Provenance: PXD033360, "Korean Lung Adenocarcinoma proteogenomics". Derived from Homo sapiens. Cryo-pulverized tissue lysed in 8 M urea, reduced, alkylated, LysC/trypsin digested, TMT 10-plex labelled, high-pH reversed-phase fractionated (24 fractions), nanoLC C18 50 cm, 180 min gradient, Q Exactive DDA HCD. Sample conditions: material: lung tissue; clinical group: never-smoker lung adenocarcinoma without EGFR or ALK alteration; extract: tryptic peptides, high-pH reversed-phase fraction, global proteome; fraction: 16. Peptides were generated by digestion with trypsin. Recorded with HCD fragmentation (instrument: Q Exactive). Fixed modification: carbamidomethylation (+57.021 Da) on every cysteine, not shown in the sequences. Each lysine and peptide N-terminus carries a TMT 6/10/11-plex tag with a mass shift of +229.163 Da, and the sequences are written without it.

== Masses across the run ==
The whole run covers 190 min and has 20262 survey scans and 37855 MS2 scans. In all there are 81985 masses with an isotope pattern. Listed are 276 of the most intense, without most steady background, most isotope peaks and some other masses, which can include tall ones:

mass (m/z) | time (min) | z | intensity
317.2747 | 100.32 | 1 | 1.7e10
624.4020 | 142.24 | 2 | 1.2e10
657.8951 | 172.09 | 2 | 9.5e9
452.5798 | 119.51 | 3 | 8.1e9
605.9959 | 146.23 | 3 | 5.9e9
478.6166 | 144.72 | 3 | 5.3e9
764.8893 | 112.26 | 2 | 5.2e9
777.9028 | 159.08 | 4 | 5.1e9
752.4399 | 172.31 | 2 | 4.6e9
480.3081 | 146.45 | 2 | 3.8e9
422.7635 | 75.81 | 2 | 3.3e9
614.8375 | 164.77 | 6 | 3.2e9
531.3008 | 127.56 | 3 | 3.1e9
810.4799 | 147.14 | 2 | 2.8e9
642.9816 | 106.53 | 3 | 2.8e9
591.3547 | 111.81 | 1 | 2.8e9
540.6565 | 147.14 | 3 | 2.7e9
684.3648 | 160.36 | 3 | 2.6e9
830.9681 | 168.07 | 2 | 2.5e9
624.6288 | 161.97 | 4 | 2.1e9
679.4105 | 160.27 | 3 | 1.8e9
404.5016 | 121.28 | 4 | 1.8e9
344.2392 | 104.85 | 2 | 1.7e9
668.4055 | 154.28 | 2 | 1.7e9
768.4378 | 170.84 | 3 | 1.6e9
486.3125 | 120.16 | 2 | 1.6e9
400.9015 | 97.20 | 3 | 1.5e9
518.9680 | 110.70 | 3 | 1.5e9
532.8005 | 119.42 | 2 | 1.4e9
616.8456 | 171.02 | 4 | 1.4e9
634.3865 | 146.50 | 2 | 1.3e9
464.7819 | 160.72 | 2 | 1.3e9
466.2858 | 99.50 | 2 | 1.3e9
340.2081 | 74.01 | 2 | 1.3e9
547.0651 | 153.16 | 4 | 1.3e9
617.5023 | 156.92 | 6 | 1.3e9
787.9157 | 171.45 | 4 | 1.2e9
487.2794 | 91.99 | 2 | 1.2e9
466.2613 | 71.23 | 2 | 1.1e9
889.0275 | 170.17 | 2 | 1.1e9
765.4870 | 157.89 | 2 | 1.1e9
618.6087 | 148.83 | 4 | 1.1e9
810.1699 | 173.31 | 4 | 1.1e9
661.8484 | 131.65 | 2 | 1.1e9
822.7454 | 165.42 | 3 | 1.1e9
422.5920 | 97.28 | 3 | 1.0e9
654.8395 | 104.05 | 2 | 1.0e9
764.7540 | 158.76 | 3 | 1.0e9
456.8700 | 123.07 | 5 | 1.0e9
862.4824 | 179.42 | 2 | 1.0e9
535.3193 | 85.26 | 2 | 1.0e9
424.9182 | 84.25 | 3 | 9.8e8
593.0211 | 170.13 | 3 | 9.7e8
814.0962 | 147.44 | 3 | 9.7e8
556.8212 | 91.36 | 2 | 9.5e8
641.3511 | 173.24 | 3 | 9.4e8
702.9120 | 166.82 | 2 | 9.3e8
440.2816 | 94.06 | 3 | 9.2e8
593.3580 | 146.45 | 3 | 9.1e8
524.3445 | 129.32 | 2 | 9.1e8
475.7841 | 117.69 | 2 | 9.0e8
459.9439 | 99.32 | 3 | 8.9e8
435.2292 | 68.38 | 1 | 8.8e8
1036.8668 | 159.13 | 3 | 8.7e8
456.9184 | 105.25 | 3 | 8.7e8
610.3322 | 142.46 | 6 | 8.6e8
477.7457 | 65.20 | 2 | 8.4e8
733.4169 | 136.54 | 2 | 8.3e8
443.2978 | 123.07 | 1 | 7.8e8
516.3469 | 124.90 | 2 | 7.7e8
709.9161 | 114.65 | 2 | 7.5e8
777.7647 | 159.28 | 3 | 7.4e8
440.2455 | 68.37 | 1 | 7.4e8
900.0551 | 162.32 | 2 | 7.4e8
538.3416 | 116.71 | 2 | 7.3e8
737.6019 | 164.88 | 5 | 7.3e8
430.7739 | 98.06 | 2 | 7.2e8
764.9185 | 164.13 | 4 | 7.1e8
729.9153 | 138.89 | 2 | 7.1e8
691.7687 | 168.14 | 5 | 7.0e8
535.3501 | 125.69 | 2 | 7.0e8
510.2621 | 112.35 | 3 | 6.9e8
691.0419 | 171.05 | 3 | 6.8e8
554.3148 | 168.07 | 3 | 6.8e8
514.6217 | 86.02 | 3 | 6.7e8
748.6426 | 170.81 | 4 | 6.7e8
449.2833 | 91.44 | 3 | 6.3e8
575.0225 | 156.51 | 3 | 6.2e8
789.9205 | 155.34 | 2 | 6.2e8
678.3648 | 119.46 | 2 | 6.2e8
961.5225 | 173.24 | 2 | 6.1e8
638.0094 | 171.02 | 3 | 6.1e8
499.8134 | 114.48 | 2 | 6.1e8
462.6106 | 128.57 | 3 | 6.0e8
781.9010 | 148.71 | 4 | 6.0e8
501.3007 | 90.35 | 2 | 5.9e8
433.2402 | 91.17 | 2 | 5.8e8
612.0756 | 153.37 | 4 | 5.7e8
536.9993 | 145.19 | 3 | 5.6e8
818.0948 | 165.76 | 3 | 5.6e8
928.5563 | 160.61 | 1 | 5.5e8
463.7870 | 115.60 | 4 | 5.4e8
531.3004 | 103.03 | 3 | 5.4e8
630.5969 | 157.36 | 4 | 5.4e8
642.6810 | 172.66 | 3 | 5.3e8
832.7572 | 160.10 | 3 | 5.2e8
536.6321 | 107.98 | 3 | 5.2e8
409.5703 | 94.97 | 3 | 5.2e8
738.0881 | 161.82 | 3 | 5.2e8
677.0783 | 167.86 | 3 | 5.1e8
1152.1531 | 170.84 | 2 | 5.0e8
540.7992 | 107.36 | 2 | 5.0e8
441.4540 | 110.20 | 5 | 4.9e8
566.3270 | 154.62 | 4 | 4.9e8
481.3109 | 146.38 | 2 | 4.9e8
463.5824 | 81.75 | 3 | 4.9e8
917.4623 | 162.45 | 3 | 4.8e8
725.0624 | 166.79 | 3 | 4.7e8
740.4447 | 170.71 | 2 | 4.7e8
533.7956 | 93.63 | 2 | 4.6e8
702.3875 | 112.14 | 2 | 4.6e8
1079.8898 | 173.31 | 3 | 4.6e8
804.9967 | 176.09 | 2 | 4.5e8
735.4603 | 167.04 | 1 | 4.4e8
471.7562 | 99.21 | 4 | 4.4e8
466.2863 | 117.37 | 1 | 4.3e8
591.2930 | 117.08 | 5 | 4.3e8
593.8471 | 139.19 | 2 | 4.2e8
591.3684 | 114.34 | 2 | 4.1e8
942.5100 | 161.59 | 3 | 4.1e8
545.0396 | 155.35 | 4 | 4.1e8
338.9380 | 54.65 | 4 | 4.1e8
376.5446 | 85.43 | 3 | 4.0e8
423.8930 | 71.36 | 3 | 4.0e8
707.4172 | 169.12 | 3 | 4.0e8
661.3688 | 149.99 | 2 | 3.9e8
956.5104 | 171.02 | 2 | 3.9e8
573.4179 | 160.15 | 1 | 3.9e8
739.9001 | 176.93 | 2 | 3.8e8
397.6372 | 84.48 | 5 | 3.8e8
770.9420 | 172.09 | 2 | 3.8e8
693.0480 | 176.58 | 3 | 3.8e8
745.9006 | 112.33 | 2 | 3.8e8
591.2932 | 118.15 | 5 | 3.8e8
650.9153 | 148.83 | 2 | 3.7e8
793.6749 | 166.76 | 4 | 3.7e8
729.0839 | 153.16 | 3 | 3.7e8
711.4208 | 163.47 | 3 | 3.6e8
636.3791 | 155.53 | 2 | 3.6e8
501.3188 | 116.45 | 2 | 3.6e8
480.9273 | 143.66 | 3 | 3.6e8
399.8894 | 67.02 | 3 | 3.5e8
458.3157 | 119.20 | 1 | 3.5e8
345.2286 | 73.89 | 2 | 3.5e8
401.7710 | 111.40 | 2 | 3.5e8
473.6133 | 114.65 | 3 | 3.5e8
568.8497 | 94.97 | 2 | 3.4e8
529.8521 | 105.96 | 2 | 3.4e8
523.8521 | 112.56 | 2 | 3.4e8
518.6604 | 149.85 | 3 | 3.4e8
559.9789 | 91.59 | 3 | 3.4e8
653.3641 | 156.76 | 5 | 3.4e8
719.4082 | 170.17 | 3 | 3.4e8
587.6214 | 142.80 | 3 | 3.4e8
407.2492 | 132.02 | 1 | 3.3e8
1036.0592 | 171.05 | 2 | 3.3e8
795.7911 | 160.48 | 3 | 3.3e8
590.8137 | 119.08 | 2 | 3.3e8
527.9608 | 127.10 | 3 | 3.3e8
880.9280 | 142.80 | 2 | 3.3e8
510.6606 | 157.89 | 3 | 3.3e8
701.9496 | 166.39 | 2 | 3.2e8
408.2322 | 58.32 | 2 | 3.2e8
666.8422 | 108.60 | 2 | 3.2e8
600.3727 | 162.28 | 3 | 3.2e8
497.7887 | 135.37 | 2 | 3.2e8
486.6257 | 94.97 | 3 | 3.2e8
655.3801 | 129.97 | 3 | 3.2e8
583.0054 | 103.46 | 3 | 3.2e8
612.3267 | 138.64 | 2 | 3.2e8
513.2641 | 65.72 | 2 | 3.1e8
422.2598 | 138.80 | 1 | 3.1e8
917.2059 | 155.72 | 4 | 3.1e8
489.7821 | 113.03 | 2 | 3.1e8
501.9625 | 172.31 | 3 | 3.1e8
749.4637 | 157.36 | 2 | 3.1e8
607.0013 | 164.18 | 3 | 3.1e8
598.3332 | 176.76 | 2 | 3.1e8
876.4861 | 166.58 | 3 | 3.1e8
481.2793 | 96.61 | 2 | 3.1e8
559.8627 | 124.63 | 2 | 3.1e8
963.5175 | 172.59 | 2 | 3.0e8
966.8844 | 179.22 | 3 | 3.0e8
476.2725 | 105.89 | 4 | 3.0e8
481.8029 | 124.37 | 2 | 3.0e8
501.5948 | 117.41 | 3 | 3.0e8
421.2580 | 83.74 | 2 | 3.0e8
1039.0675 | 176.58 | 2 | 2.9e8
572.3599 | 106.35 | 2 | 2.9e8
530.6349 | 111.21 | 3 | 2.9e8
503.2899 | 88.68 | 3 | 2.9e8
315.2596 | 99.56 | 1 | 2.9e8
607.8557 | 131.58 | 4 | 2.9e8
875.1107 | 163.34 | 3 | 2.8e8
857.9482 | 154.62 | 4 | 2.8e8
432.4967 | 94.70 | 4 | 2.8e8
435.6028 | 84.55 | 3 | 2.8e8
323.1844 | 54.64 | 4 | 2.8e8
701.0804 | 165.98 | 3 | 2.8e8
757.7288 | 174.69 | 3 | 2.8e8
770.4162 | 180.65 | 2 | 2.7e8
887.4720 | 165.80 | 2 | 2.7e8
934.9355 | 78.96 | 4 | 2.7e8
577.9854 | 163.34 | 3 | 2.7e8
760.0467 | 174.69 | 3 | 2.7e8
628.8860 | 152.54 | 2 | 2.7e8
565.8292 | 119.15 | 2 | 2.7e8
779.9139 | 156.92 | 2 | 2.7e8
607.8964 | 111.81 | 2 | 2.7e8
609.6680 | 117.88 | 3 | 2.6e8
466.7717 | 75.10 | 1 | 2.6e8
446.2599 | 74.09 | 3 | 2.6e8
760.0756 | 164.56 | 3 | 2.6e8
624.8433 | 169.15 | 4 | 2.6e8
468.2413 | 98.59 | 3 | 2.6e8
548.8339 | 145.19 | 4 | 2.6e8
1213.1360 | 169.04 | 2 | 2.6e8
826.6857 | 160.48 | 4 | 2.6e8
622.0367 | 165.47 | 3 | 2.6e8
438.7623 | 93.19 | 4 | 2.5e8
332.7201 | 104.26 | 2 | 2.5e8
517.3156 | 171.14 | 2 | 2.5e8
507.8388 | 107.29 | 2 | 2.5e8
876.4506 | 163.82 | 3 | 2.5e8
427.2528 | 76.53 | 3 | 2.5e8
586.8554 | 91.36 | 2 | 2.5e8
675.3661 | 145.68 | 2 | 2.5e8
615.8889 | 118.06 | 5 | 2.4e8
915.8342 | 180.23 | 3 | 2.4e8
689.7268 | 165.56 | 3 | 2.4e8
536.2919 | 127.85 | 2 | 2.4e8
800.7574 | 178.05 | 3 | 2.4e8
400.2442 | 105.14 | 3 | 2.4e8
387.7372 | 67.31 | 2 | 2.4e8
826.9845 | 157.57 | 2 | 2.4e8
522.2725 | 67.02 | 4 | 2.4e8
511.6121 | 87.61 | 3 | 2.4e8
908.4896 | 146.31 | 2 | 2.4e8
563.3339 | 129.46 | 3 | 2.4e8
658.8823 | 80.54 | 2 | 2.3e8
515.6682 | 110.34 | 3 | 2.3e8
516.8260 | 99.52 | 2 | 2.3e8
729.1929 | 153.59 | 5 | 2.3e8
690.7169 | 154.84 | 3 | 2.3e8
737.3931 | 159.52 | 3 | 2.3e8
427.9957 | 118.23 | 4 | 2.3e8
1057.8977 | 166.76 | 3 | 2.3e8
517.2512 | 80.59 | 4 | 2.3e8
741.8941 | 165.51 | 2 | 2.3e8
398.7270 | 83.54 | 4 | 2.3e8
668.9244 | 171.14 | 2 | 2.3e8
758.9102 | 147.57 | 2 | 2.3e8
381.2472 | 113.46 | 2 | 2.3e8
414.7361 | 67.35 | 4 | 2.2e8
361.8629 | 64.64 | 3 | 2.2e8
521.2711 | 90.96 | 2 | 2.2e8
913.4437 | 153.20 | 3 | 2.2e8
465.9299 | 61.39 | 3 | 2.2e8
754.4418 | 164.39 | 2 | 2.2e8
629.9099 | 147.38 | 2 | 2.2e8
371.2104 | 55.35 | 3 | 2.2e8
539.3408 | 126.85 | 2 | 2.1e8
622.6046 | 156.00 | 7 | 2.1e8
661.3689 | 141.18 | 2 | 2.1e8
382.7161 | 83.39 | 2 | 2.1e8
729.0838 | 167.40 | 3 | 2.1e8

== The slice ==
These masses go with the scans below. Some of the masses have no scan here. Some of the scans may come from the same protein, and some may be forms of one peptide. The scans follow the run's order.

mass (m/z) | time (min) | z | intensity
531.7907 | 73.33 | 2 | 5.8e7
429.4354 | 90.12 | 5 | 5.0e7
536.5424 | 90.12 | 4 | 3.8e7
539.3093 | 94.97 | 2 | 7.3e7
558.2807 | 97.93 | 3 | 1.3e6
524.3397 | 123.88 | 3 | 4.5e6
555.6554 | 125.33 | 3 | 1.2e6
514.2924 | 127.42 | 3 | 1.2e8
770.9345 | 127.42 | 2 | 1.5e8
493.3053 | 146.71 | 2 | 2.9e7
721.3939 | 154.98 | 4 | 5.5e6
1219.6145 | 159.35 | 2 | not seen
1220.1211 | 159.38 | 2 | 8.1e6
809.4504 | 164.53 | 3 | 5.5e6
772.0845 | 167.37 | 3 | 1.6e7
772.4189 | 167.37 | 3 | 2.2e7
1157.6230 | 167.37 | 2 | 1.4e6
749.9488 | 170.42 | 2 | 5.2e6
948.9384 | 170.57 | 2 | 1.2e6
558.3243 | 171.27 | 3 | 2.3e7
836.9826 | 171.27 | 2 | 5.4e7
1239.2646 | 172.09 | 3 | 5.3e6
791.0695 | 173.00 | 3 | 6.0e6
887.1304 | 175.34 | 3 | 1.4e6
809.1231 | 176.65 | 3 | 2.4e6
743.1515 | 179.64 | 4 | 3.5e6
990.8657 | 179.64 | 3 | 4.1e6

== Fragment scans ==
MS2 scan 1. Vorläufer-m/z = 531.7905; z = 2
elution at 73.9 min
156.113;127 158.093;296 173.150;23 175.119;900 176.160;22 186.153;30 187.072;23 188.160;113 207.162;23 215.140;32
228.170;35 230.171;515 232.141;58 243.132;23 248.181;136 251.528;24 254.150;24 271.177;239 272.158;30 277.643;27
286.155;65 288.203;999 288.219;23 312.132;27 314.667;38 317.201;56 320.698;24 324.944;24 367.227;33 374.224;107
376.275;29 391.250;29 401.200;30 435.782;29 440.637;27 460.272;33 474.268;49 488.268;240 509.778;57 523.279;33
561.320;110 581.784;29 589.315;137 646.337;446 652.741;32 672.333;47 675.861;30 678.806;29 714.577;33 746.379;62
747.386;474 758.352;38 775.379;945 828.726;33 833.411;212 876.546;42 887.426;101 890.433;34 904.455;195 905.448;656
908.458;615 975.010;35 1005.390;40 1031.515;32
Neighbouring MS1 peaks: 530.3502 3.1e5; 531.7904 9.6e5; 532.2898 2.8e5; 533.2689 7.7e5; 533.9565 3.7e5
Matches:
  SGNTGELR: 0.99
Peak identities: 158.093 [y1-NH3], 175.119 [y1], 187.072 [internal GE], 230.171 [tag ion], 271.177 [y2-NH3], 288.203 [y2], 317.201 [b1], 374.224 [b2], 401.200 [internal TGEL], 460.272 [a3], 474.268 [y4], 488.268 [b3], 523.279 [parent-NH3++], 561.320 [a4], 589.315 [b4], 646.337 [b5], 672.333 [y6-NH3], 746.379 [y7], 747.386 [a6], 758.352 [b6-NH3], 775.379 [b6]

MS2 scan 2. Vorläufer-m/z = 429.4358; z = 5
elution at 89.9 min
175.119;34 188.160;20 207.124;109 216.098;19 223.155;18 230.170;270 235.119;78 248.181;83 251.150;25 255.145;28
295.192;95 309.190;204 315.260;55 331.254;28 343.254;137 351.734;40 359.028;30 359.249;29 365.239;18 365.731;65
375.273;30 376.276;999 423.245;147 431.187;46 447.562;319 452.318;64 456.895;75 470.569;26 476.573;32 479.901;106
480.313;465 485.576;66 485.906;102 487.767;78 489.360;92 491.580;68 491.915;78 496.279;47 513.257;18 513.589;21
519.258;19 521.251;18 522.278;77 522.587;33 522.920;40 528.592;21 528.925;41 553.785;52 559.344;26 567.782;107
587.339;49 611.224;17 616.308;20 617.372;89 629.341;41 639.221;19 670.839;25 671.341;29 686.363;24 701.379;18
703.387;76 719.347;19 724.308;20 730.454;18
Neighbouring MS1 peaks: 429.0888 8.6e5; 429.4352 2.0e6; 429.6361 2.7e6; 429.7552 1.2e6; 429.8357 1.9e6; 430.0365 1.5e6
Matches:
  IHHLDECPHSQALK: 0.99
Peak identities: 207.124 [internal PH-CO], 216.098 [internal SQ], 223.155 [internal HL-CO], 230.170 [tag ion], 235.119 [internal PH], 251.150 [internal HL], 309.190 [b3++], 315.260 [a1], 343.254 [b1], 359.249 [y1-NH3], 365.731 [b4++], 376.276 [y1], 423.245 [b5++], 452.318 [a2], 456.895 [b9+++], 480.313 [b2], 485.906 [b10+++], 487.767 [b6++], 489.360 [y2], 521.251 [internal PHSQA], 528.592 [b11+++], 567.782 [b7++], 616.308 [b8++], 617.372 [b3], 719.347 [b10-H2O++], 730.454 [b4]

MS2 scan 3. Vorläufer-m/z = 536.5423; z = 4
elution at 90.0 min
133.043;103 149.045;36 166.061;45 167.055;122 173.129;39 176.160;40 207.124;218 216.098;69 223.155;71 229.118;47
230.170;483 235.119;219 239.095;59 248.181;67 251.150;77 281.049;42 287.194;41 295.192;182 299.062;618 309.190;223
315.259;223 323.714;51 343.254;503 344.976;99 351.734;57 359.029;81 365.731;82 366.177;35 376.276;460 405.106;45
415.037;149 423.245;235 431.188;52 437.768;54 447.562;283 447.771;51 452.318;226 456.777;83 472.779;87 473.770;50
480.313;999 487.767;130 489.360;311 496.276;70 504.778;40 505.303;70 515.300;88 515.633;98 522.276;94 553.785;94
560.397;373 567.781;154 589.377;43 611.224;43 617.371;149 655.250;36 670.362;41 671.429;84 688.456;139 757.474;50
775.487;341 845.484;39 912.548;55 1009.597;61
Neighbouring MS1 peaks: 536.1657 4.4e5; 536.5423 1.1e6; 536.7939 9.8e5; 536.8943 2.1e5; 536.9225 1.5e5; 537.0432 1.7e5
Same neutral mass as scan 2, at another charge and at about the same time. Recurring here: scan 2's b3, b3++, b4++, b5++, b6++, b7++, y1 and y2.
Matches:
  IHHLDECPHSQALK: 0.99
Peak identities: 133.043 [C(cam) immonium], 207.124 [internal PH-CO], 216.098 [internal SQ], 223.155 [internal HL-CO], 229.118 [internal LD], 230.170 [tag ion], 235.119 [internal PH], 251.150 [internal HL], 309.190 [b3++], 315.259 [a1], 343.254 [b1], 365.731 [b4++], 366.177 [internal HLD], 376.276 [y1], 405.106 [internal DEC], 423.245 [b5++], 447.771 [y6-H2O++], 452.318 [a2], 456.777 [y6++], 480.313 [b2], 487.767 [b6++], 489.360 [y2], 505.303 [y7++], 560.397 [y3], 567.781 [b7++], 589.377 [a3], 617.371 [b3], 671.429 [y4-NH3], 688.456 [y4], 757.474 [y5-H2O], 775.487 [y5], 845.484 [b5], 912.548 [y6], 1009.597 [y7]

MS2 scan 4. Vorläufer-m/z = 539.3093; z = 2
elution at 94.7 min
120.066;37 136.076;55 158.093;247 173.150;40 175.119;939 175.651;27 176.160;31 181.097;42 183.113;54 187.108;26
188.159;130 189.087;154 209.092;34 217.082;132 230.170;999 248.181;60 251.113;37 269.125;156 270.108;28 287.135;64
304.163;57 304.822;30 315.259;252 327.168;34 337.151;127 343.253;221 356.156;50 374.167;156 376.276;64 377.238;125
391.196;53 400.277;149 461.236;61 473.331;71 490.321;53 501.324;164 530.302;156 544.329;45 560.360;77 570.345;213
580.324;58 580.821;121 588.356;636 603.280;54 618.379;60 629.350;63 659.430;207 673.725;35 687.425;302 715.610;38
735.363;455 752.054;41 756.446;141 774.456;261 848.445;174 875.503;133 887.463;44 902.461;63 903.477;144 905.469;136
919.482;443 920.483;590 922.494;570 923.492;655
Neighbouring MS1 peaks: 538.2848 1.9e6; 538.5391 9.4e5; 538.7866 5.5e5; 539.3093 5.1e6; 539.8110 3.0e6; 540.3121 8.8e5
Matches:
  LGTSVSER: 0.99
Peak identities: 158.093 [y1-NH3], 175.119 [y1], 187.108 [internal SV], 189.087 [internal TS], 217.082 [internal SE], 230.170 [tag ion], 287.135 [y2-NH3], 304.163 [y2], 315.259 [a1], 343.253 [b1], 374.167 [y3-NH3], 391.196 [y3], 400.277 [b2], 473.331 [a3], 501.324 [b3], 530.302 [parent-H2O++], 560.360 [a4], 570.345 [b4-H2O], 588.356 [b4], 659.430 [a5], 687.425 [b5], 735.363 [y7], 756.446 [b6-H2O], 774.456 [b6]

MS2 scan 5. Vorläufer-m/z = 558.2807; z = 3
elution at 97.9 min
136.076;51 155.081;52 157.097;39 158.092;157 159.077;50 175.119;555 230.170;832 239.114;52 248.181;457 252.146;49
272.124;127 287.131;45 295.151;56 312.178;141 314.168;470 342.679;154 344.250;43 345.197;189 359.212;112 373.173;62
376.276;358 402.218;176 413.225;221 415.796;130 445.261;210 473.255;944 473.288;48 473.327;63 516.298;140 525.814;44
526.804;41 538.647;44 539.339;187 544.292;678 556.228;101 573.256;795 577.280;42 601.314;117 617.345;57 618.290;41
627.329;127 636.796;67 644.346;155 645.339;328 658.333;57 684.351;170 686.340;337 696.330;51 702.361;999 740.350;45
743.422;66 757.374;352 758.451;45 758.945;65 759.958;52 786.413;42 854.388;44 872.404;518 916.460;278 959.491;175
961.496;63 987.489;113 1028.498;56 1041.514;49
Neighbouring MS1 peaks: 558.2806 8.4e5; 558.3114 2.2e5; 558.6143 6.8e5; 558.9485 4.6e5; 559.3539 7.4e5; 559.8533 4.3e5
Matches:
  DGAATGVDAICTHR: 0.99
Peak identities: 157.097 [internal GV], 158.092 [y1-NH3], 159.077 [internal TG], 175.119 [y1], 230.170 [tag ion], 239.114 [internal TH], 272.124 [internal GVD], 287.131 [y4++], 295.151 [y2-NH3], 312.178 [y2], 345.197 [b1], 373.173 [internal TGVD], 402.218 [b2], 413.225 [y3], 445.261 [a3], 473.255 [b3], 516.298 [a4], 544.292 [b4], 556.228 [y4-NH3], 573.256 [y4], 617.345 [a5], 627.329 [b5-H2O], 645.339 [b5], 684.351 [b6-H2O], 686.340 [y5], 702.361 [b6], 740.350 [y6-NH3], 757.374 [y6], 854.388 [y7-H2O], 872.404 [y7], 916.460 [b8], 987.489 [b9], 1028.498 [y9]

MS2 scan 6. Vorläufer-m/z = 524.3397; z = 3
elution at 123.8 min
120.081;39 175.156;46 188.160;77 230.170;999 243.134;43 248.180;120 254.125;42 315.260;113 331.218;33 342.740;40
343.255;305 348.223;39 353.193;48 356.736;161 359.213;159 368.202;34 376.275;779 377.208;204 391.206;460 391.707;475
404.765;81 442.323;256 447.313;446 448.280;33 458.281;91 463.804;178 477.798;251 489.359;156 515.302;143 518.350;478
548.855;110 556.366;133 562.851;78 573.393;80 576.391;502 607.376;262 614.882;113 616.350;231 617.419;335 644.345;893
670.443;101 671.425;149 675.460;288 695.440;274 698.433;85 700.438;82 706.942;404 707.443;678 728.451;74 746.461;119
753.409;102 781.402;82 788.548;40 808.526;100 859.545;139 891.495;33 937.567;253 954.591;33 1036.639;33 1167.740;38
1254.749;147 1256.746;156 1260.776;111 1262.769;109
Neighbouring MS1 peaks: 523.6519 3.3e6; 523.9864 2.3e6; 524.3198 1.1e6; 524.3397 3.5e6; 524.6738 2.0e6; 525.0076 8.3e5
Matches:
  IVNRLEVAAK: 0.99
Peak identities: 230.170 [tag ion], 315.260 [a1], 343.255 [b1], 348.223 [b4-NH3++], 356.736 [b4++], 376.275 [y1], 404.765 [b5-NH3++], 442.323 [b2], 447.313 [y2], 477.798 [b6++], 518.350 [y3], 556.366 [b3], 562.851 [b8++], 614.882 [y9++], 617.419 [y4], 695.440 [b4-NH3], 728.451 [y5-H2O], 746.461 [y5], 808.526 [b5-NH3], 859.545 [y6], 937.567 [b6-NH3], 954.591 [b6], 1036.639 [b7-NH3]
Another precursor seems to contribute: EVGEHLVSIK, charge 3, m/z 523.65; its peaks: 458.281 [b2], 489.359 [y2], 515.302 [b3], 576.391 [y3], 644.345 [b4], 675.460 [y4], 781.402 [b5], 788.548 [y5]

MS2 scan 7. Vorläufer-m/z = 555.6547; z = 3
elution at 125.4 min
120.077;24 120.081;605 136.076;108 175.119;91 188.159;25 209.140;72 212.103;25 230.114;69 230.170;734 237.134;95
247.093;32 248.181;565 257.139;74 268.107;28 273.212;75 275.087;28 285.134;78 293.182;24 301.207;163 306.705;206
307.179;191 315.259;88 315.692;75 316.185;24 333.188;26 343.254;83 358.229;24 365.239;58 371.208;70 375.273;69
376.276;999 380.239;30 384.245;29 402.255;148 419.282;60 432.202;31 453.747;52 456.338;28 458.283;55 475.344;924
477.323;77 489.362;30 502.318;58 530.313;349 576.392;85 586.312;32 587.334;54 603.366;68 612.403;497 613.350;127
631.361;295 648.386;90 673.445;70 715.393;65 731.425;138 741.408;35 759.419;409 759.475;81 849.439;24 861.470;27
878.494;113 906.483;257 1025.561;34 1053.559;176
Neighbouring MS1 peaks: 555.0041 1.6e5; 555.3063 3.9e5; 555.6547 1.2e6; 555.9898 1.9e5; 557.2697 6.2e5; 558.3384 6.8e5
Matches:
  ATQTQFFHVK: 0.99
Peak identities: 120.081 [F immonium], 209.140 [internal HV-CO], 212.103 [internal TQ-H2O], 230.114 [internal TQ], 230.170 [tag ion], 237.134 [internal HV], 257.139 [internal FH-CO], 273.212 [a1], 285.134 [internal FH], 301.207 [b1], 306.705 [y3++], 376.276 [y1], 380.239 [y4++], 384.245 [b2-H2O], 402.255 [b2], 432.202 [internal FFH], 475.344 [y2], 502.318 [a3], 530.313 [b3], 603.366 [a4], 612.403 [y3], 613.350 [b4-H2O], 631.361 [b4], 731.425 [a5], 741.408 [b5-H2O], 759.419 [b5], 759.475 [y4], 878.494 [a6], 906.483 [b6], 1025.561 [a7], 1053.559 [b7]

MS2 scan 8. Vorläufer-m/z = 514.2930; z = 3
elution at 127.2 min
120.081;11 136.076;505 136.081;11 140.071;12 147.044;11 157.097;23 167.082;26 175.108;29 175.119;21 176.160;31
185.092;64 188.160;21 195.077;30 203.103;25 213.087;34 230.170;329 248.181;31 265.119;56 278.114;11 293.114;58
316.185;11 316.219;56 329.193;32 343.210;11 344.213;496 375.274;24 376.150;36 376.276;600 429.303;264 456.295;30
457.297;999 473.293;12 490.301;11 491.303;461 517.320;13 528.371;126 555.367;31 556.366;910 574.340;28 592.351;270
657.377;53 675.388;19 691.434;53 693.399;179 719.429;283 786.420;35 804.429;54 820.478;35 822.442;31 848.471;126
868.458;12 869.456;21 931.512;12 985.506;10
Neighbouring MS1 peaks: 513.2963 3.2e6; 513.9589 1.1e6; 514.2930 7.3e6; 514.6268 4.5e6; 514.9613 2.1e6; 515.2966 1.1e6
Matches:
  NLVYETTDK: 0.99
Peak identities: 136.076 [Y immonium], 175.108 [internal TT-CO], 185.092 [internal TT-H2O], 203.103 [internal TT], 230.170 [tag ion], 265.119 [internal YE-CO], 293.114 [internal YE], 316.219 [a1], 344.213 [b1], 376.276 [y1], 429.303 [a2], 457.297 [b2], 473.293 [y2-H2O], 491.303 [y2], 528.371 [a3], 556.366 [b3], 574.340 [y3-H2O], 592.351 [y3], 675.388 [y4-H2O], 691.434 [a4], 693.399 [y4], 719.429 [b4], 804.429 [y5-H2O], 820.478 [a5], 822.442 [y5], 848.471 [b5], 931.512 [b6-H2O], 985.506 [y6]

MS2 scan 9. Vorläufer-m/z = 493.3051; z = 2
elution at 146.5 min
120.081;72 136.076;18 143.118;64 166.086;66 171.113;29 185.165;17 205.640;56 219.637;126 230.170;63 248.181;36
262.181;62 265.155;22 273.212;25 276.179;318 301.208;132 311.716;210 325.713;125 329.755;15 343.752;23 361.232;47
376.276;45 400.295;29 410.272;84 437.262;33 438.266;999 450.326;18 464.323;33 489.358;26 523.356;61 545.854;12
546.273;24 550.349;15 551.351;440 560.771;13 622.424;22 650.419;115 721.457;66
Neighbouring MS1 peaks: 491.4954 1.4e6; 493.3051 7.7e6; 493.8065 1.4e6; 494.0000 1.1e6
Matches:
  AHLVAVF: 0.99
Peak identities: 120.081 [F immonium], 143.118 [internal VA-CO], 166.086 [y1], 171.113 [internal VA], 230.170 [tag ion], 265.155 [y2], 273.212 [a1], 301.208 [b1], 325.713 [b4++], 361.232 [b5++], 410.272 [a2], 438.266 [b2], 523.356 [a3], 551.351 [b3], 622.424 [a4], 650.419 [b4], 721.457 [b5]

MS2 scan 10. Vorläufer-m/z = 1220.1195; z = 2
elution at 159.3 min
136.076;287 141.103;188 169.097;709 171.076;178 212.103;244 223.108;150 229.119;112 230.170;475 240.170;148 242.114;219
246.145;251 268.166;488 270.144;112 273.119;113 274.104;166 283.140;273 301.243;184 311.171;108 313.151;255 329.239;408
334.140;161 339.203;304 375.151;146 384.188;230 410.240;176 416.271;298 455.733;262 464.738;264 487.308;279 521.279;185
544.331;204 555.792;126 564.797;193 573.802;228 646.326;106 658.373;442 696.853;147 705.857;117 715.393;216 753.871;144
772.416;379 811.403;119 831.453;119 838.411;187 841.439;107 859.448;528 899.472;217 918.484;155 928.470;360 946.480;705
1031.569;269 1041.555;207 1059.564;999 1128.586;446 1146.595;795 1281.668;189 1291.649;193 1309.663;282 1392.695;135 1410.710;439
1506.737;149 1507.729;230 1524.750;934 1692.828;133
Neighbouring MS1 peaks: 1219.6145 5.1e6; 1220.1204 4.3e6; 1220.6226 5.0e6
Matches:
  VSAGNGGSSLSYTNPAVAATSANL via the M+1 peak: 0.98
Peak identities: 136.076 [Y immonium], 141.103 [internal PA-CO], 169.097 [internal PA], 212.103 [internal NP], 229.119 [y2-NH3], 230.170 [tag ion], 246.145 [y2], 268.166 [internal PAV], 273.119 [internal SAN], 283.140 [internal NPA], 301.243 [a1], 313.151 [internal TNP], 329.239 [b1], 339.203 [internal PAVA], 384.188 [internal TNPA], 410.240 [internal PAVAA], 416.271 [b2], 487.308 [b3], 544.331 [b4], 658.373 [b5], 715.393 [b6], 772.416 [b7], 831.453 [a8], 841.439 [b8-H2O], 859.448 [b8], 918.484 [a9], 928.470 [b9-H2O], 946.480 [b9], 1031.569 [a10], 1041.555 [b10-H2O], 1059.564 [b10], 1128.586 [b11-H2O], 1146.595 [b11], 1281.668 [a12], 1291.649 [b12-H2O], 1309.663 [b12], 1392.695 [b13-H2O], 1410.710 [b13], 1506.737 [b14-H2O], 1507.729 [b14-NH3], 1524.750 [b14], 1692.828 [b16]

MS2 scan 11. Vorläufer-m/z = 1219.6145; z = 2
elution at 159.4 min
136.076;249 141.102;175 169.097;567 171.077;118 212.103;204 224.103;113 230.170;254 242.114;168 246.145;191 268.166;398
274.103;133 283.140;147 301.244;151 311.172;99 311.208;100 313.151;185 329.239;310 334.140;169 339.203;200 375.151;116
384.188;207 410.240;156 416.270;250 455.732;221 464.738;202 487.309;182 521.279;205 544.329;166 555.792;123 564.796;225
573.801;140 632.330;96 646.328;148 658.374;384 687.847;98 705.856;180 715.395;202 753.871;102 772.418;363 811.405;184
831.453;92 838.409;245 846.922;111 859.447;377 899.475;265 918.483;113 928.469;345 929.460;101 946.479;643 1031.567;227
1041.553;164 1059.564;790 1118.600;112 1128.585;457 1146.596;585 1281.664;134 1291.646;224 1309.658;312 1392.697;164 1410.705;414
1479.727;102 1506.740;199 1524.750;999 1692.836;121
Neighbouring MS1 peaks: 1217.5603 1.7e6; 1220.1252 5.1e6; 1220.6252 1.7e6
Matches:
  VSAGNGGSSLSYTNPAVAATSANL: 0.90
Peak identities: 136.076 [Y immonium], 141.102 [internal PA-CO], 169.097 [internal PA], 212.103 [internal NP], 230.170 [tag ion], 246.145 [y2], 268.166 [internal PAV], 283.140 [internal NPA], 301.244 [a1], 313.151 [internal TNP], 329.239 [b1], 339.203 [internal PAVA], 384.188 [internal TNPA], 410.240 [internal PAVAA], 416.270 [b2], 487.309 [b3], 544.329 [b4], 658.374 [b5], 715.395 [b6], 772.418 [b7], 831.453 [a8], 859.447 [b8], 918.483 [a9], 928.469 [b9-H2O], 929.460 [b9-NH3], 946.479 [b9], 1031.567 [a10], 1041.553 [b10-H2O], 1059.564 [b10], 1118.600 [a11], 1128.585 [b11-H2O], 1146.596 [b11], 1281.664 [a12], 1291.646 [b12-H2O], 1309.658 [b12], 1392.697 [b13-H2O], 1410.705 [b13], 1506.740 [b14-H2O], 1524.750 [b14], 1692.836 [b16]

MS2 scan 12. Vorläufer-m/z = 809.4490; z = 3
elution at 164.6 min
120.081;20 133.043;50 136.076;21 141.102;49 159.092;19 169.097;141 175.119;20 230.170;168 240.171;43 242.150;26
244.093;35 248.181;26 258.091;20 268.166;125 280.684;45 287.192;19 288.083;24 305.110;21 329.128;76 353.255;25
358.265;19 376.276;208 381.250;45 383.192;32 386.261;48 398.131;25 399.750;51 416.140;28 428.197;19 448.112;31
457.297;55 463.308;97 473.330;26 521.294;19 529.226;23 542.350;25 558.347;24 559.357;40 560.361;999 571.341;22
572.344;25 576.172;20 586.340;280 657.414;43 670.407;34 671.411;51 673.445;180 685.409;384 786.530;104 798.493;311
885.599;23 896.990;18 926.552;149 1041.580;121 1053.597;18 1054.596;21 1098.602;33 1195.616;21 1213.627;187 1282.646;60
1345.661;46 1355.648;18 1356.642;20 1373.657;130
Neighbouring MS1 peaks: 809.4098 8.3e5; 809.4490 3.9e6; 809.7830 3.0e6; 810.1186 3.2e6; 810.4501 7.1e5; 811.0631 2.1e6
Matches:
  GVAEVLQDGDCPAVLIPSK: 0.99
Peak identities: 133.043 [C(cam) immonium], 141.102 [internal PA-CO], 169.097 [internal PA], 230.170 [tag ion], 242.150 [internal LQ], 244.093 [internal QD], 258.091 [internal CP], 268.166 [internal PAV], 280.684 [y3++], 287.192 [b1], 288.083 [internal DGD], 329.128 [internal CPA], 358.265 [a2], 376.276 [y1], 381.250 [internal PAVL], 386.261 [b2], 416.140 [internal QDGD], 428.197 [internal CPAV], 448.112 [internal DGDC], 457.297 [b3], 463.308 [y2], 542.350 [y3-H2O], 558.347 [a4], 560.361 [y3], 586.340 [b4], 657.414 [a5], 673.445 [y4], 685.409 [b5], 786.530 [y5], 798.493 [b6], 885.599 [y6], 926.552 [b7], 1041.580 [b8], 1098.602 [b9], 1195.616 [b10-H2O], 1213.627 [b10], 1345.661 [a11], 1355.648 [b11-H2O], 1356.642 [b11-NH3], 1373.657 [b11]

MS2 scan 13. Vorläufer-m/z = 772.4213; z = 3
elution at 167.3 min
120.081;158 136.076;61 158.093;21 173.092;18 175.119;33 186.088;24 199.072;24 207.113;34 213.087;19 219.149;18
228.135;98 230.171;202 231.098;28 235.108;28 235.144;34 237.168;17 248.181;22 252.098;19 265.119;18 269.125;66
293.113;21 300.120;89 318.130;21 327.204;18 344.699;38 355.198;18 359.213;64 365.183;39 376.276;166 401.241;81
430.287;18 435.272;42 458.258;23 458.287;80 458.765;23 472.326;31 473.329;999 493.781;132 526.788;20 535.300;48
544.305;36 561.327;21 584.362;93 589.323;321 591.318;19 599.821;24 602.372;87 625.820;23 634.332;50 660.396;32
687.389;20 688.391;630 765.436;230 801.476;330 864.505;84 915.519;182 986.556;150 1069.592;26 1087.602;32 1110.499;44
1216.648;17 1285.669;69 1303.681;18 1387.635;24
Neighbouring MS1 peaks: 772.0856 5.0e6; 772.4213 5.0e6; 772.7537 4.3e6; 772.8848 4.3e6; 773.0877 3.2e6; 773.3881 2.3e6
Matches:
  EVMVLNATESFVYEPK via the M+1 peak: 0.99
Peak identities: 120.081 [F immonium], 136.076 [Y immonium], 158.093 [internal NA-CO], 173.092 [internal AT], 186.088 [internal NA], 207.113 [internal SF-CO], 213.087 [internal TE-H2O], 228.135 [internal LN], 230.171 [tag ion], 231.098 [internal TE], 235.108 [internal SF], 237.168 [y2++], 265.119 [internal YE-CO], 293.113 [internal YE], 300.120 [internal TES-H2O], 318.130 [internal TES], 327.204 [internal VLN], 359.213 [b1], 376.276 [y1], 430.287 [a2], 473.329 [y2], 561.327 [a3], 584.362 [y3-H2O], 589.323 [b3], 602.372 [y3], 660.396 [a4], 688.391 [b4], 765.436 [y4], 801.476 [b5], 864.505 [y5], 915.519 [b6], 986.556 [b7], 1069.592 [b8-H2O], 1087.602 [b8], 1216.648 [b9], 1285.669 [b10-H2O], 1303.681 [b10]

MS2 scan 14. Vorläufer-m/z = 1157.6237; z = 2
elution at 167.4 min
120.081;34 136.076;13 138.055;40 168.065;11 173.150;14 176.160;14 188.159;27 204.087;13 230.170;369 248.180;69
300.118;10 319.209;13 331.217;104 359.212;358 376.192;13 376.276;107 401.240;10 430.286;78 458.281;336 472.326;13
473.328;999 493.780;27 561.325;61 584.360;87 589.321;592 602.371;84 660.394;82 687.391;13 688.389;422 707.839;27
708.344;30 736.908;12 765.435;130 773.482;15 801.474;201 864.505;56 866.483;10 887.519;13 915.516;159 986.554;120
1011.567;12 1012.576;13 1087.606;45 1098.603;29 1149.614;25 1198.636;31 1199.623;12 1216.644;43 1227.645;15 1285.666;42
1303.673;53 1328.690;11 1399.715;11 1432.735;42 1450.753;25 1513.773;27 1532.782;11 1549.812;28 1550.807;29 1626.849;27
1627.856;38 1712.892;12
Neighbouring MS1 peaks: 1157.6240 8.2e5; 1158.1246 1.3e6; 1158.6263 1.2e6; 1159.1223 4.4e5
Matches:
  EVMVLNATESFVYEPK: 0.99
Peak identities: 120.081 [F immonium], 136.076 [Y immonium], 230.170 [tag ion], 331.217 [a1], 359.212 [b1], 376.276 [y1], 430.286 [a2], 458.281 [b2], 473.328 [y2], 561.325 [a3], 584.360 [y3-H2O], 589.321 [b3], 602.371 [y3], 660.394 [a4], 688.389 [b4], 765.435 [y4], 773.482 [a5], 801.474 [b5], 864.505 [y5], 887.519 [a6], 915.516 [b6], 986.554 [b7], 1011.567 [y6], 1012.576 [y6 isotope], 1087.606 [b8], 1098.603 [y7], 1198.636 [b9-H2O], 1199.623 [b9-NH3], 1216.644 [b9], 1227.645 [y8], 1285.666 [b10-H2O], 1303.673 [b10], 1328.690 [y9], 1432.735 [b11-H2O], 1450.753 [b11], 1513.773 [y11], 1532.782 [b12-NH3], 1549.812 [b12], 1550.807 [b12 isotope], 1626.849 [y12], 1627.856 [y12 isotope]

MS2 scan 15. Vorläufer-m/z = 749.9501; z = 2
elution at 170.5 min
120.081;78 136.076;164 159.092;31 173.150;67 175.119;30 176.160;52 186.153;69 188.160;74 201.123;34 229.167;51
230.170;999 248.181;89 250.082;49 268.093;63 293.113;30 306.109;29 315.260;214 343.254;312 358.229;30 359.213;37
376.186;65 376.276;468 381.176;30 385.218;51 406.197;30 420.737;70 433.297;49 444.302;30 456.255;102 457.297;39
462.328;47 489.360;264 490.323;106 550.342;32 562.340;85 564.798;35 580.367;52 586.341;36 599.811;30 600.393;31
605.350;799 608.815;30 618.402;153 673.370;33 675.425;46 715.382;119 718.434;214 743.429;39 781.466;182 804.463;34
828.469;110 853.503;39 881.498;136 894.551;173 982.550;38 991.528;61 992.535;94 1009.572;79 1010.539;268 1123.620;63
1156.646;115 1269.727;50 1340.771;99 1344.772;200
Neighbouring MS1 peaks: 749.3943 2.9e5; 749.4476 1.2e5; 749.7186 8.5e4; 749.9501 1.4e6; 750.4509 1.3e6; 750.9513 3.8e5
Matches:
  LFDIYEIK: 0.99
Peak identities: 120.081 [F immonium], 136.076 [Y immonium], 230.170 [tag ion], 293.113 [internal YE], 315.260 [a1], 343.254 [b1], 376.186 [internal FDI], 376.276 [y1], 406.197 [internal IYE], 462.328 [a2], 489.360 [y2], 490.323 [b2], 600.393 [y3-H2O], 605.350 [b3], 618.402 [y3], 718.434 [b4], 781.466 [y4], 853.503 [a5], 881.498 [b5], 894.551 [y5], 982.550 [a6], 992.535 [b6-H2O], 1009.572 [y6], 1010.539 [b6], 1123.620 [b7], 1156.646 [y7]

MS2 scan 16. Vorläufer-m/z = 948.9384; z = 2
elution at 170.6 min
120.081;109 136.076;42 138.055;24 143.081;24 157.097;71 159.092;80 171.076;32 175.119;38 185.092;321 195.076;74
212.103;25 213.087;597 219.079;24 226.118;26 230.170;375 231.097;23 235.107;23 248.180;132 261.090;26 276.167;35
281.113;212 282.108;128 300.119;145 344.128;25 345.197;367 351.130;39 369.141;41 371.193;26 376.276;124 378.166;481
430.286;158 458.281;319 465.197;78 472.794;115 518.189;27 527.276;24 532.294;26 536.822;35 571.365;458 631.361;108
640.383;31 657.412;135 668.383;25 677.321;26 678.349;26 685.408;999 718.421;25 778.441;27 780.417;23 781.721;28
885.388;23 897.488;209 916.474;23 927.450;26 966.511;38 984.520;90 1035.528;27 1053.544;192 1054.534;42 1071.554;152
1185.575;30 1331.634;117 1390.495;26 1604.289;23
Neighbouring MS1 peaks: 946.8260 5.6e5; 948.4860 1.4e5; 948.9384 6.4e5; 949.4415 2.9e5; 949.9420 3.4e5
Matches:
  DILNPDSSMETSPDF: 0.99
Peak identities: 120.081 [F immonium], 157.097 [internal SP-CO], 185.092 [internal SP], 212.103 [internal NP], 213.087 [internal PD], 219.079 [internal SM], 230.170 [tag ion], 231.097 [internal ET], 261.090 [internal ME], 281.113 [y2], 282.108 [internal PDS-H2O], 300.119 [internal PDS], 345.197 [b1], 378.166 [y3], 430.286 [a2], 458.281 [b2], 465.197 [y4], 518.189 [internal PDSSM], 571.365 [b3], 657.412 [a4], 668.383 [b4-NH3], 685.408 [b4], 897.488 [b6], 966.511 [b7-H2O], 984.520 [b7], 1053.544 [b8-H2O], 1054.534 [b8-NH3], 1071.554 [b8], 1185.575 [b9-NH3], 1331.634 [b10]

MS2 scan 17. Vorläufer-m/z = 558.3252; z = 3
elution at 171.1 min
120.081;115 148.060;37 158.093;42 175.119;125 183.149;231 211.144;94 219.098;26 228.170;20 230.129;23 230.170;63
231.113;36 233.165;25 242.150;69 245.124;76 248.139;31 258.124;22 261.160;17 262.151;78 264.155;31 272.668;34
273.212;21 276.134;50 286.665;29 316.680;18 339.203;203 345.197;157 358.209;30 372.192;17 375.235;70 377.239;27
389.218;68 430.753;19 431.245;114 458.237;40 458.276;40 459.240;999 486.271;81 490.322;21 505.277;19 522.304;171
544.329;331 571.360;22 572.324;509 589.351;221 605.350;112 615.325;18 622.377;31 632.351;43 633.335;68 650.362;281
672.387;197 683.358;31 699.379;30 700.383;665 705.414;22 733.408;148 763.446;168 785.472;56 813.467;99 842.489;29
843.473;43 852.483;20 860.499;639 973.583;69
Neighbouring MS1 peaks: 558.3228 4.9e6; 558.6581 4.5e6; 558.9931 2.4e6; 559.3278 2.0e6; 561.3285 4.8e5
Matches:
  DNLQLPLQFLSR: 0.99
Peak identities: 120.081 [F immonium], 158.093 [y1-NH3], 175.119 [y1], 183.149 [internal LP-CO], 211.144 [internal LP], 230.170 [tag ion], 233.165 [internal FL-CO], 242.150 [internal LQ], 245.124 [y2-NH3], 248.139 [internal QF-CO], 261.160 [internal FL], 262.151 [y2], 276.134 [internal QF], 316.680 [y5-H2O++], 339.203 [internal QLP], 345.197 [b1], 358.209 [y3-NH3], 375.235 [y3], 389.218 [internal LQF], 430.753 [y7++], 431.245 [a2], 459.240 [b2], 486.271 [internal PLQF], 505.277 [y4-NH3], 522.304 [y4], 544.329 [a3], 572.324 [b3], 632.351 [y5-H2O], 633.335 [y5-NH3], 650.362 [y5], 672.387 [a4], 683.358 [b4-NH3], 700.383 [b4], 763.446 [y6], 785.472 [a5], 813.467 [b5], 842.489 [y7-H2O], 843.473 [y7-NH3], 860.499 [y7], 973.583 [y8]

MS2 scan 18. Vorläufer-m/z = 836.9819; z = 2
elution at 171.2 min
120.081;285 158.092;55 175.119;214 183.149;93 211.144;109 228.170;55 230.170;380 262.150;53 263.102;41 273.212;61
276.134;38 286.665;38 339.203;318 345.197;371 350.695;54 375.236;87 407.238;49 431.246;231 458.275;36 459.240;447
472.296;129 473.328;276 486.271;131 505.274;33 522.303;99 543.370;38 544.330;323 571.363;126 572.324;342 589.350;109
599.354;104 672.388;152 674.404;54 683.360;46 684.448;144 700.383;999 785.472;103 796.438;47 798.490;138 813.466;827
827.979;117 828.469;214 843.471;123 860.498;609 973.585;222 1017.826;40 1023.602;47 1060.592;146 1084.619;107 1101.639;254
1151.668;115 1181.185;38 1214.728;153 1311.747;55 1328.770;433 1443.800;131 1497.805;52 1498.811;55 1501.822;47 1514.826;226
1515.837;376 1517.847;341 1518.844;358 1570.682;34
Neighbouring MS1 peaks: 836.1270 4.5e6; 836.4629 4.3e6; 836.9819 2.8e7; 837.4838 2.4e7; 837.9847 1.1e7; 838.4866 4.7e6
The same neutral mass as scan 17, in a different charge state and at about the same time. The peaks in common include that scan's b4, b5, y1, y2, y3, y4, y7 and y8.
Matches:
  DNLQLPLQFLSR: 0.99
Peak identities: 120.081 [F immonium], 158.092 [y1-NH3], 175.119 [y1], 183.149 [internal LP-CO], 211.144 [internal LP], 230.170 [tag ion], 262.150 [y2], 276.134 [internal QF], 339.203 [internal QLP], 345.197 [b1], 375.236 [y3], 431.246 [a2], 459.240 [b2], 486.271 [internal PLQF], 505.274 [y4-NH3], 522.303 [y4], 544.330 [a3], 572.324 [b3], 599.354 [y10-NH3++], 672.388 [a4], 683.360 [b4-NH3], 700.383 [b4], 785.472 [a5], 796.438 [b5-NH3], 813.466 [b5], 827.979 [parent-H2O++], 828.469 [parent-NH3++], 843.471 [y7-NH3], 860.498 [y7], 973.585 [y8], 1023.602 [b7], 1084.619 [y9-NH3], 1101.639 [y9], 1151.668 [b8], 1214.728 [y10], 1311.747 [y11-NH3], 1328.770 [y11]

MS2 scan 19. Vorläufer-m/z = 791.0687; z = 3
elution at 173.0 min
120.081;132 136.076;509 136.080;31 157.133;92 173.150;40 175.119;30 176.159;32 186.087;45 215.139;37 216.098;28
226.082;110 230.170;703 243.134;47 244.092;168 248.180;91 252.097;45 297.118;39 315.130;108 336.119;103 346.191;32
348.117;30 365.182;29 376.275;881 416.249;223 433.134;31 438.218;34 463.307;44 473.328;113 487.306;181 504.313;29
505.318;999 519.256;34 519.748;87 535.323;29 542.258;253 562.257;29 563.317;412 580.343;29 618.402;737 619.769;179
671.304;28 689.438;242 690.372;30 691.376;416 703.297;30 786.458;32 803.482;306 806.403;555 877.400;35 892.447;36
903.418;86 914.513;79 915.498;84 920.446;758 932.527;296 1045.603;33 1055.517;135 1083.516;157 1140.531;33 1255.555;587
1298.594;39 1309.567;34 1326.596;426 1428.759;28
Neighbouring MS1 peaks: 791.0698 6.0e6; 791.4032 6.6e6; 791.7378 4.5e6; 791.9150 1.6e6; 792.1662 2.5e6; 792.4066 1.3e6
Matches:
  WFQDNYGDAIENALEK: 0.99
Peak identities: 120.081 [F immonium], 136.076 [Y immonium], 186.087 [internal NA], 215.139 [internal IE-CO], 216.098 [internal QD-CO], 230.170 [tag ion], 243.134 [internal IE], 244.092 [internal QD], 297.118 [internal ENA-H2O], 315.130 [internal ENA], 336.119 [internal YGD], 376.275 [y1], 416.249 [b1], 487.306 [y2-H2O], 505.318 [y2], 535.323 [a2], 563.317 [b2], 618.402 [y3], 689.438 [y4], 691.376 [b3], 786.458 [y5-NH3], 803.482 [y5], 806.403 [b4], 892.447 [a5], 903.418 [b5-NH3], 914.513 [y6-H2O], 915.498 [y6-NH3], 920.446 [b5], 932.527 [y6], 1045.603 [y7], 1055.517 [a6], 1083.516 [b6], 1140.531 [b7], 1255.555 [b8], 1298.594 [a9], 1309.567 [b9-NH3], 1326.596 [b9]

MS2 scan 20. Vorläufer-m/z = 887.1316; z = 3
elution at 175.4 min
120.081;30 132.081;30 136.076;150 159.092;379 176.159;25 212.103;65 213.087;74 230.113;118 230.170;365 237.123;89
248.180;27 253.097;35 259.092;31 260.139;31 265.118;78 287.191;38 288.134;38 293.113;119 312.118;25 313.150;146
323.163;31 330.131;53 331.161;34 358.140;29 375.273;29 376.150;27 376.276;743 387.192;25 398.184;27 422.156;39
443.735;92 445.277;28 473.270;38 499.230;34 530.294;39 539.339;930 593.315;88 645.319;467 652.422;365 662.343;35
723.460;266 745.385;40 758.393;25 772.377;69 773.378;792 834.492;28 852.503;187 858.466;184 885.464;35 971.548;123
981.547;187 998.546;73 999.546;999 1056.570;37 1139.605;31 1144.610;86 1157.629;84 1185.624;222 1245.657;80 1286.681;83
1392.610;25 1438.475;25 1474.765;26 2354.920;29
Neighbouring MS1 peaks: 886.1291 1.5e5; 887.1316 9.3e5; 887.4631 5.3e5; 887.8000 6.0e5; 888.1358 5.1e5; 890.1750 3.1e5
Matches:
  GWGDQLIWTQTYEEALYK: 0.99
Peak identities: 136.076 [Y immonium], 159.092 [W immonium], 212.103 [internal TQ-H2O], 230.113 [internal TQ], 230.170 [tag ion], 237.123 [internal TY-CO], 259.092 [internal EE], 260.139 [internal WT-CO], 265.118 [internal TY], 287.191 [b1], 288.134 [internal WT], 293.113 [internal YE], 312.118 [internal EEA-H2O], 313.150 [internal TQT-H2O], 330.131 [internal EEA], 331.161 [internal TQT], 376.276 [y1], 422.156 [internal YEE], 445.277 [a2], 473.270 [b2], 530.294 [b3], 539.339 [y2], 645.319 [b4], 652.422 [y3], 723.460 [y4], 745.385 [a5], 773.378 [b5], 834.492 [y5-H2O], 852.503 [y5], 971.548 [a7], 981.547 [y6], 999.546 [b7], 1144.610 [y7], 1157.629 [a8], 1185.624 [b8], 1245.657 [y8], 1286.681 [b9], 1474.765 [y10]

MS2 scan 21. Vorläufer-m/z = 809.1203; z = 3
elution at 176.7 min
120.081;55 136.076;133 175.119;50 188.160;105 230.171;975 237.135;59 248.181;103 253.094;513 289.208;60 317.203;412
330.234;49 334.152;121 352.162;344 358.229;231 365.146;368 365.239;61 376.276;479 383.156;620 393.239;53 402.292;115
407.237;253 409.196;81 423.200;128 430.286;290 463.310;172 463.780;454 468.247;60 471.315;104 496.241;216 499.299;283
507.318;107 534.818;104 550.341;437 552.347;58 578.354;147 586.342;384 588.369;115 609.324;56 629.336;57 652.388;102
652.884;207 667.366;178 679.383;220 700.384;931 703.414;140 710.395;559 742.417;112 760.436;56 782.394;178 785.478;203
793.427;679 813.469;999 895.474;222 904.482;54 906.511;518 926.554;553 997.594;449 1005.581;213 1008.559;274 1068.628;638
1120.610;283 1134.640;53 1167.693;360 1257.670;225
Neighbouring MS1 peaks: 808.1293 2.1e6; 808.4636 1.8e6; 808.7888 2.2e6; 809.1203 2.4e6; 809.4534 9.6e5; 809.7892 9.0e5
Matches:
  QLDNILAAVHDVLNESSK via the M+1 peak: 0.99
Peak identities: 230.171 [tag ion], 237.135 [internal VH], 253.094 [internal HD], 330.234 [a1], 352.162 [internal VHD], 358.229 [b1], 376.276 [y1], 423.200 [internal AVHD], 463.310 [y2], 471.315 [b2], 550.341 [y3], 586.342 [b3], 629.336 [y9++], 652.884 [b10++], 679.383 [y4], 700.384 [b4], 710.395 [b11++], 785.478 [a5], 793.427 [y5], 813.469 [b5], 906.511 [y6], 926.554 [b6], 997.594 [b7], 1005.581 [y7], 1068.628 [b8], 1120.610 [y8], 1167.693 [b9], 1257.670 [y9]

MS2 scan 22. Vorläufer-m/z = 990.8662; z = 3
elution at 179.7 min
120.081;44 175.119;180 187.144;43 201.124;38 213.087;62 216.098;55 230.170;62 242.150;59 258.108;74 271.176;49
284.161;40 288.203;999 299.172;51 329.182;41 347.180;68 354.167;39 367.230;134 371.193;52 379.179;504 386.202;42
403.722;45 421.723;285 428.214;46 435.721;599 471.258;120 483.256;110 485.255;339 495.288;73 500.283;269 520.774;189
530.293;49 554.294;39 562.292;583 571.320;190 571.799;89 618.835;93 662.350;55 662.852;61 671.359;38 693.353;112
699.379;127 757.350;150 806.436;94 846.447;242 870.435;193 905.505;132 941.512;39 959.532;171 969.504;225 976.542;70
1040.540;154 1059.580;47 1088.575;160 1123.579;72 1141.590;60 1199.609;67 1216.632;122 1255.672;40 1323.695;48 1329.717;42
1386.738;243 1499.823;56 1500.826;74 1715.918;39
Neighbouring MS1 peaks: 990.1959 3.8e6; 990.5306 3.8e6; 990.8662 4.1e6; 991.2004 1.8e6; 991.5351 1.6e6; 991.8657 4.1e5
Matches:
  HQM[Oxidation]DLVATLSQLGLQELFQAPDLR via the M+2 peak: 0.98
Peak identities: 120.081 [F immonium], 175.119 [y1], 201.124 [internal LS], 213.087 [internal PD], 216.098 [internal SQ], 230.170 [tag ion], 242.150 [internal QL], 258.108 [internal QE], 271.176 [y2-NH3], 288.203 [y2], 299.172 [internal QLG], 329.182 [internal LSQ], 367.230 [b1], 371.193 [internal LQE], 379.179 [b4++], 386.202 [y3-NH3], 428.214 [internal GLQE], 435.721 [b5++], 483.256 [y4-NH3], 485.255 [b6++], 495.288 [b2], 500.283 [y4], 520.774 [b7++], 554.294 [y5-NH3], 562.292 [b8-H2O++], 571.320 [y5], 618.835 [b9-H2O++], 662.350 [b10-H2O++], 662.852 [b10-H2O++ isotope], 671.359 [b10++], 693.353 [b4-CH4SO], 699.379 [y6], 757.350 [b4], 806.436 [b5-CH4SO], 846.447 [y7], 870.435 [b5], 905.505 [y16-H2O++], 941.512 [y8-H2O], 959.532 [y8], 969.504 [b6], 976.542 [b7-CH4SO], 1040.540 [b7], 1088.575 [y9], 1123.579 [b8-H2O], 1141.590 [b8], 1199.609 [y10-NH3], 1216.632 [y10], 1323.695 [b10-H2O], 1329.717 [y11], 1386.738 [y12], 1499.823 [y13], 1500.826 [y13 isotope]

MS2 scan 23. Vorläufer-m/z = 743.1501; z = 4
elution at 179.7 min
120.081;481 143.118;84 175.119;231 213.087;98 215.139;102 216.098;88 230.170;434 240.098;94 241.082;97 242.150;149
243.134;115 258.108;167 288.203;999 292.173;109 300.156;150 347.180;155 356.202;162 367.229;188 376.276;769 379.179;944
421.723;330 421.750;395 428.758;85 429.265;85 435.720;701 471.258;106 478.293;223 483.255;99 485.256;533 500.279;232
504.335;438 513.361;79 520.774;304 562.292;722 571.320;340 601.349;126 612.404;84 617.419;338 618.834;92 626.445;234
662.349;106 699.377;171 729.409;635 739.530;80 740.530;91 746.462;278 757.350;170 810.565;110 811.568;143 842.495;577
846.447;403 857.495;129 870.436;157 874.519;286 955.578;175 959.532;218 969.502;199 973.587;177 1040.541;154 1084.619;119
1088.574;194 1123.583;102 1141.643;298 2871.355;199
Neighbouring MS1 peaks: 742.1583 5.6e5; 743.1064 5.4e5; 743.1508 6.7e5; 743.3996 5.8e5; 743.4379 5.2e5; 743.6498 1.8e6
Matches:
  HQM[Oxidation]DLVATLSQLGLQELFQAPDLR via the M+1 peak: 0.98
Peak identities: 120.081 [F immonium], 175.119 [y1], 213.087 [internal PD], 215.139 [internal TL], 216.098 [internal SQ], 230.170 [tag ion], 240.098 [internal QE-H2O], 242.150 [internal QL], 243.134 [internal EL], 258.108 [internal QE], 288.203 [y2], 367.229 [b1], 379.179 [b4++], 435.720 [b5++], 483.255 [y4-NH3], 485.256 [b6++], 500.279 [y4], 520.774 [b7++], 562.292 [b8-H2O++], 571.320 [y5], 618.834 [b9-H2O++], 662.349 [b10-H2O++], 699.377 [y6], 757.350 [b4], 846.447 [y7], 870.436 [b5], 959.532 [y8], 969.502 [b6], 1040.541 [b7], 1088.574 [y9], 1123.583 [b8-H2O]

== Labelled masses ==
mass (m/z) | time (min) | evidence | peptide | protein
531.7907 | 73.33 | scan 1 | SGNTGELR | IFI16
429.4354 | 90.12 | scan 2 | IHHLDECPHSQALK | AGR2
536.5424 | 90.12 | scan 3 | IHHLDECPHSQALK | AGR2
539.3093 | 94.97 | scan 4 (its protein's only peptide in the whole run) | LGTSVSER | PPP1R9B (rests on one peptide)
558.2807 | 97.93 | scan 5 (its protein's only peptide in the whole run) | DGAATGVDAICTHR | MUC16 (rests on one peptide)
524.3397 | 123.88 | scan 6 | IVNRLEVAAK | TLN2
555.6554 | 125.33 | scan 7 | ATQTQFFHVK | IFI16 (or a close relative)
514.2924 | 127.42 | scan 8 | NLVYETTDK | AGR2
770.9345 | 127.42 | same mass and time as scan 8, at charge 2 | NLVYETTDK | AGR2
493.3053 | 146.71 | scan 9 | AHLVAVF | ANXA11
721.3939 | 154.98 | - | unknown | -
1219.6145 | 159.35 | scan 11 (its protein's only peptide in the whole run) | VSAGNGGSSLSYTNPAVAATSANL | MUC1 (rests on one peptide)
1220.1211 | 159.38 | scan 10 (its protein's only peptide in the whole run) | VSAGNGGSSLSYTNPAVAATSANL via the M+1 peak | MUC1 (rests on one peptide)
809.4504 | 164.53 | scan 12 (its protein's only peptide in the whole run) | GVAEVLQDGDCPAVLIPSK | SLC44A2 (rests on one peptide)
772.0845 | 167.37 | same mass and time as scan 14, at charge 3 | EVMVLNATESFVYEPK | IFI16
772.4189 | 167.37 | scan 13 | EVMVLNATESFVYEPK via the M+1 peak | IFI16
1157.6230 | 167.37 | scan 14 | EVMVLNATESFVYEPK | IFI16
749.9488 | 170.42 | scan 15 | LFDIYEIK | ANXA11
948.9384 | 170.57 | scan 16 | DILNPDSSMETSPDF | IFI16
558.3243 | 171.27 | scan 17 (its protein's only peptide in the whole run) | DNLQLPLQFLSR | NPC1 (rests on one peptide)
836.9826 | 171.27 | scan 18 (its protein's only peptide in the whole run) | DNLQLPLQFLSR | NPC1 (rests on one peptide)
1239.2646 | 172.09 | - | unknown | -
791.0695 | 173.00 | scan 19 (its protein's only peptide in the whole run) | WFQDNYGDAIENALEK | SMG1 (rests on one peptide)
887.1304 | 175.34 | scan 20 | GWGDQLIWTQTYEEALYK | AGR2
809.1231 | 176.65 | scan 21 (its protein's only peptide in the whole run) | QLDNILAAVHDVLNESSK via the M+1 peak | SMG1 (rests on one peptide)
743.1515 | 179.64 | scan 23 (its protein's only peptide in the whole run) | HQM[Oxidation]DLVATLSQLGLQELFQAPDLR via the M+1 peak | SERPINF2 (rests on one peptide)
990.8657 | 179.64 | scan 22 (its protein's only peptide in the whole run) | HQM[Oxidation]DLVATLSQLGLQELFQAPDLR via the M+2 peak | SERPINF2 (rests on one peptide)

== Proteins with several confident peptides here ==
- Scans 1, 7, 13, 14 and 16: 4 peptides of Gamma-interferon-inducible protein 16 (IFI16, Q16666). These scans cover residues 234-243, 579-594, 744-751 and 769-783 of its 785 residues. 1 of the peptides could also come from a close relative.
- Scans 2, 3, 8 and 20: 3 peptides of Anterior gradient protein 2 homolog (AGR2, O95994). These scans cover residues 47-64, 75-88 and 108-116 of its 175 residues.
- Scans 9 and 15: 2 peptides of Annexin A11 (ANXA11, P50995). These scans cover residues 275-282 and 389-395 of its 505 residues.
- Scans 19 and 21: 2 peptides of Serine/threonine-protein kinase SMG1 (SMG1, Q96Q15). These scans cover residues 188-205 and 2039-2054 of its 3661 residues.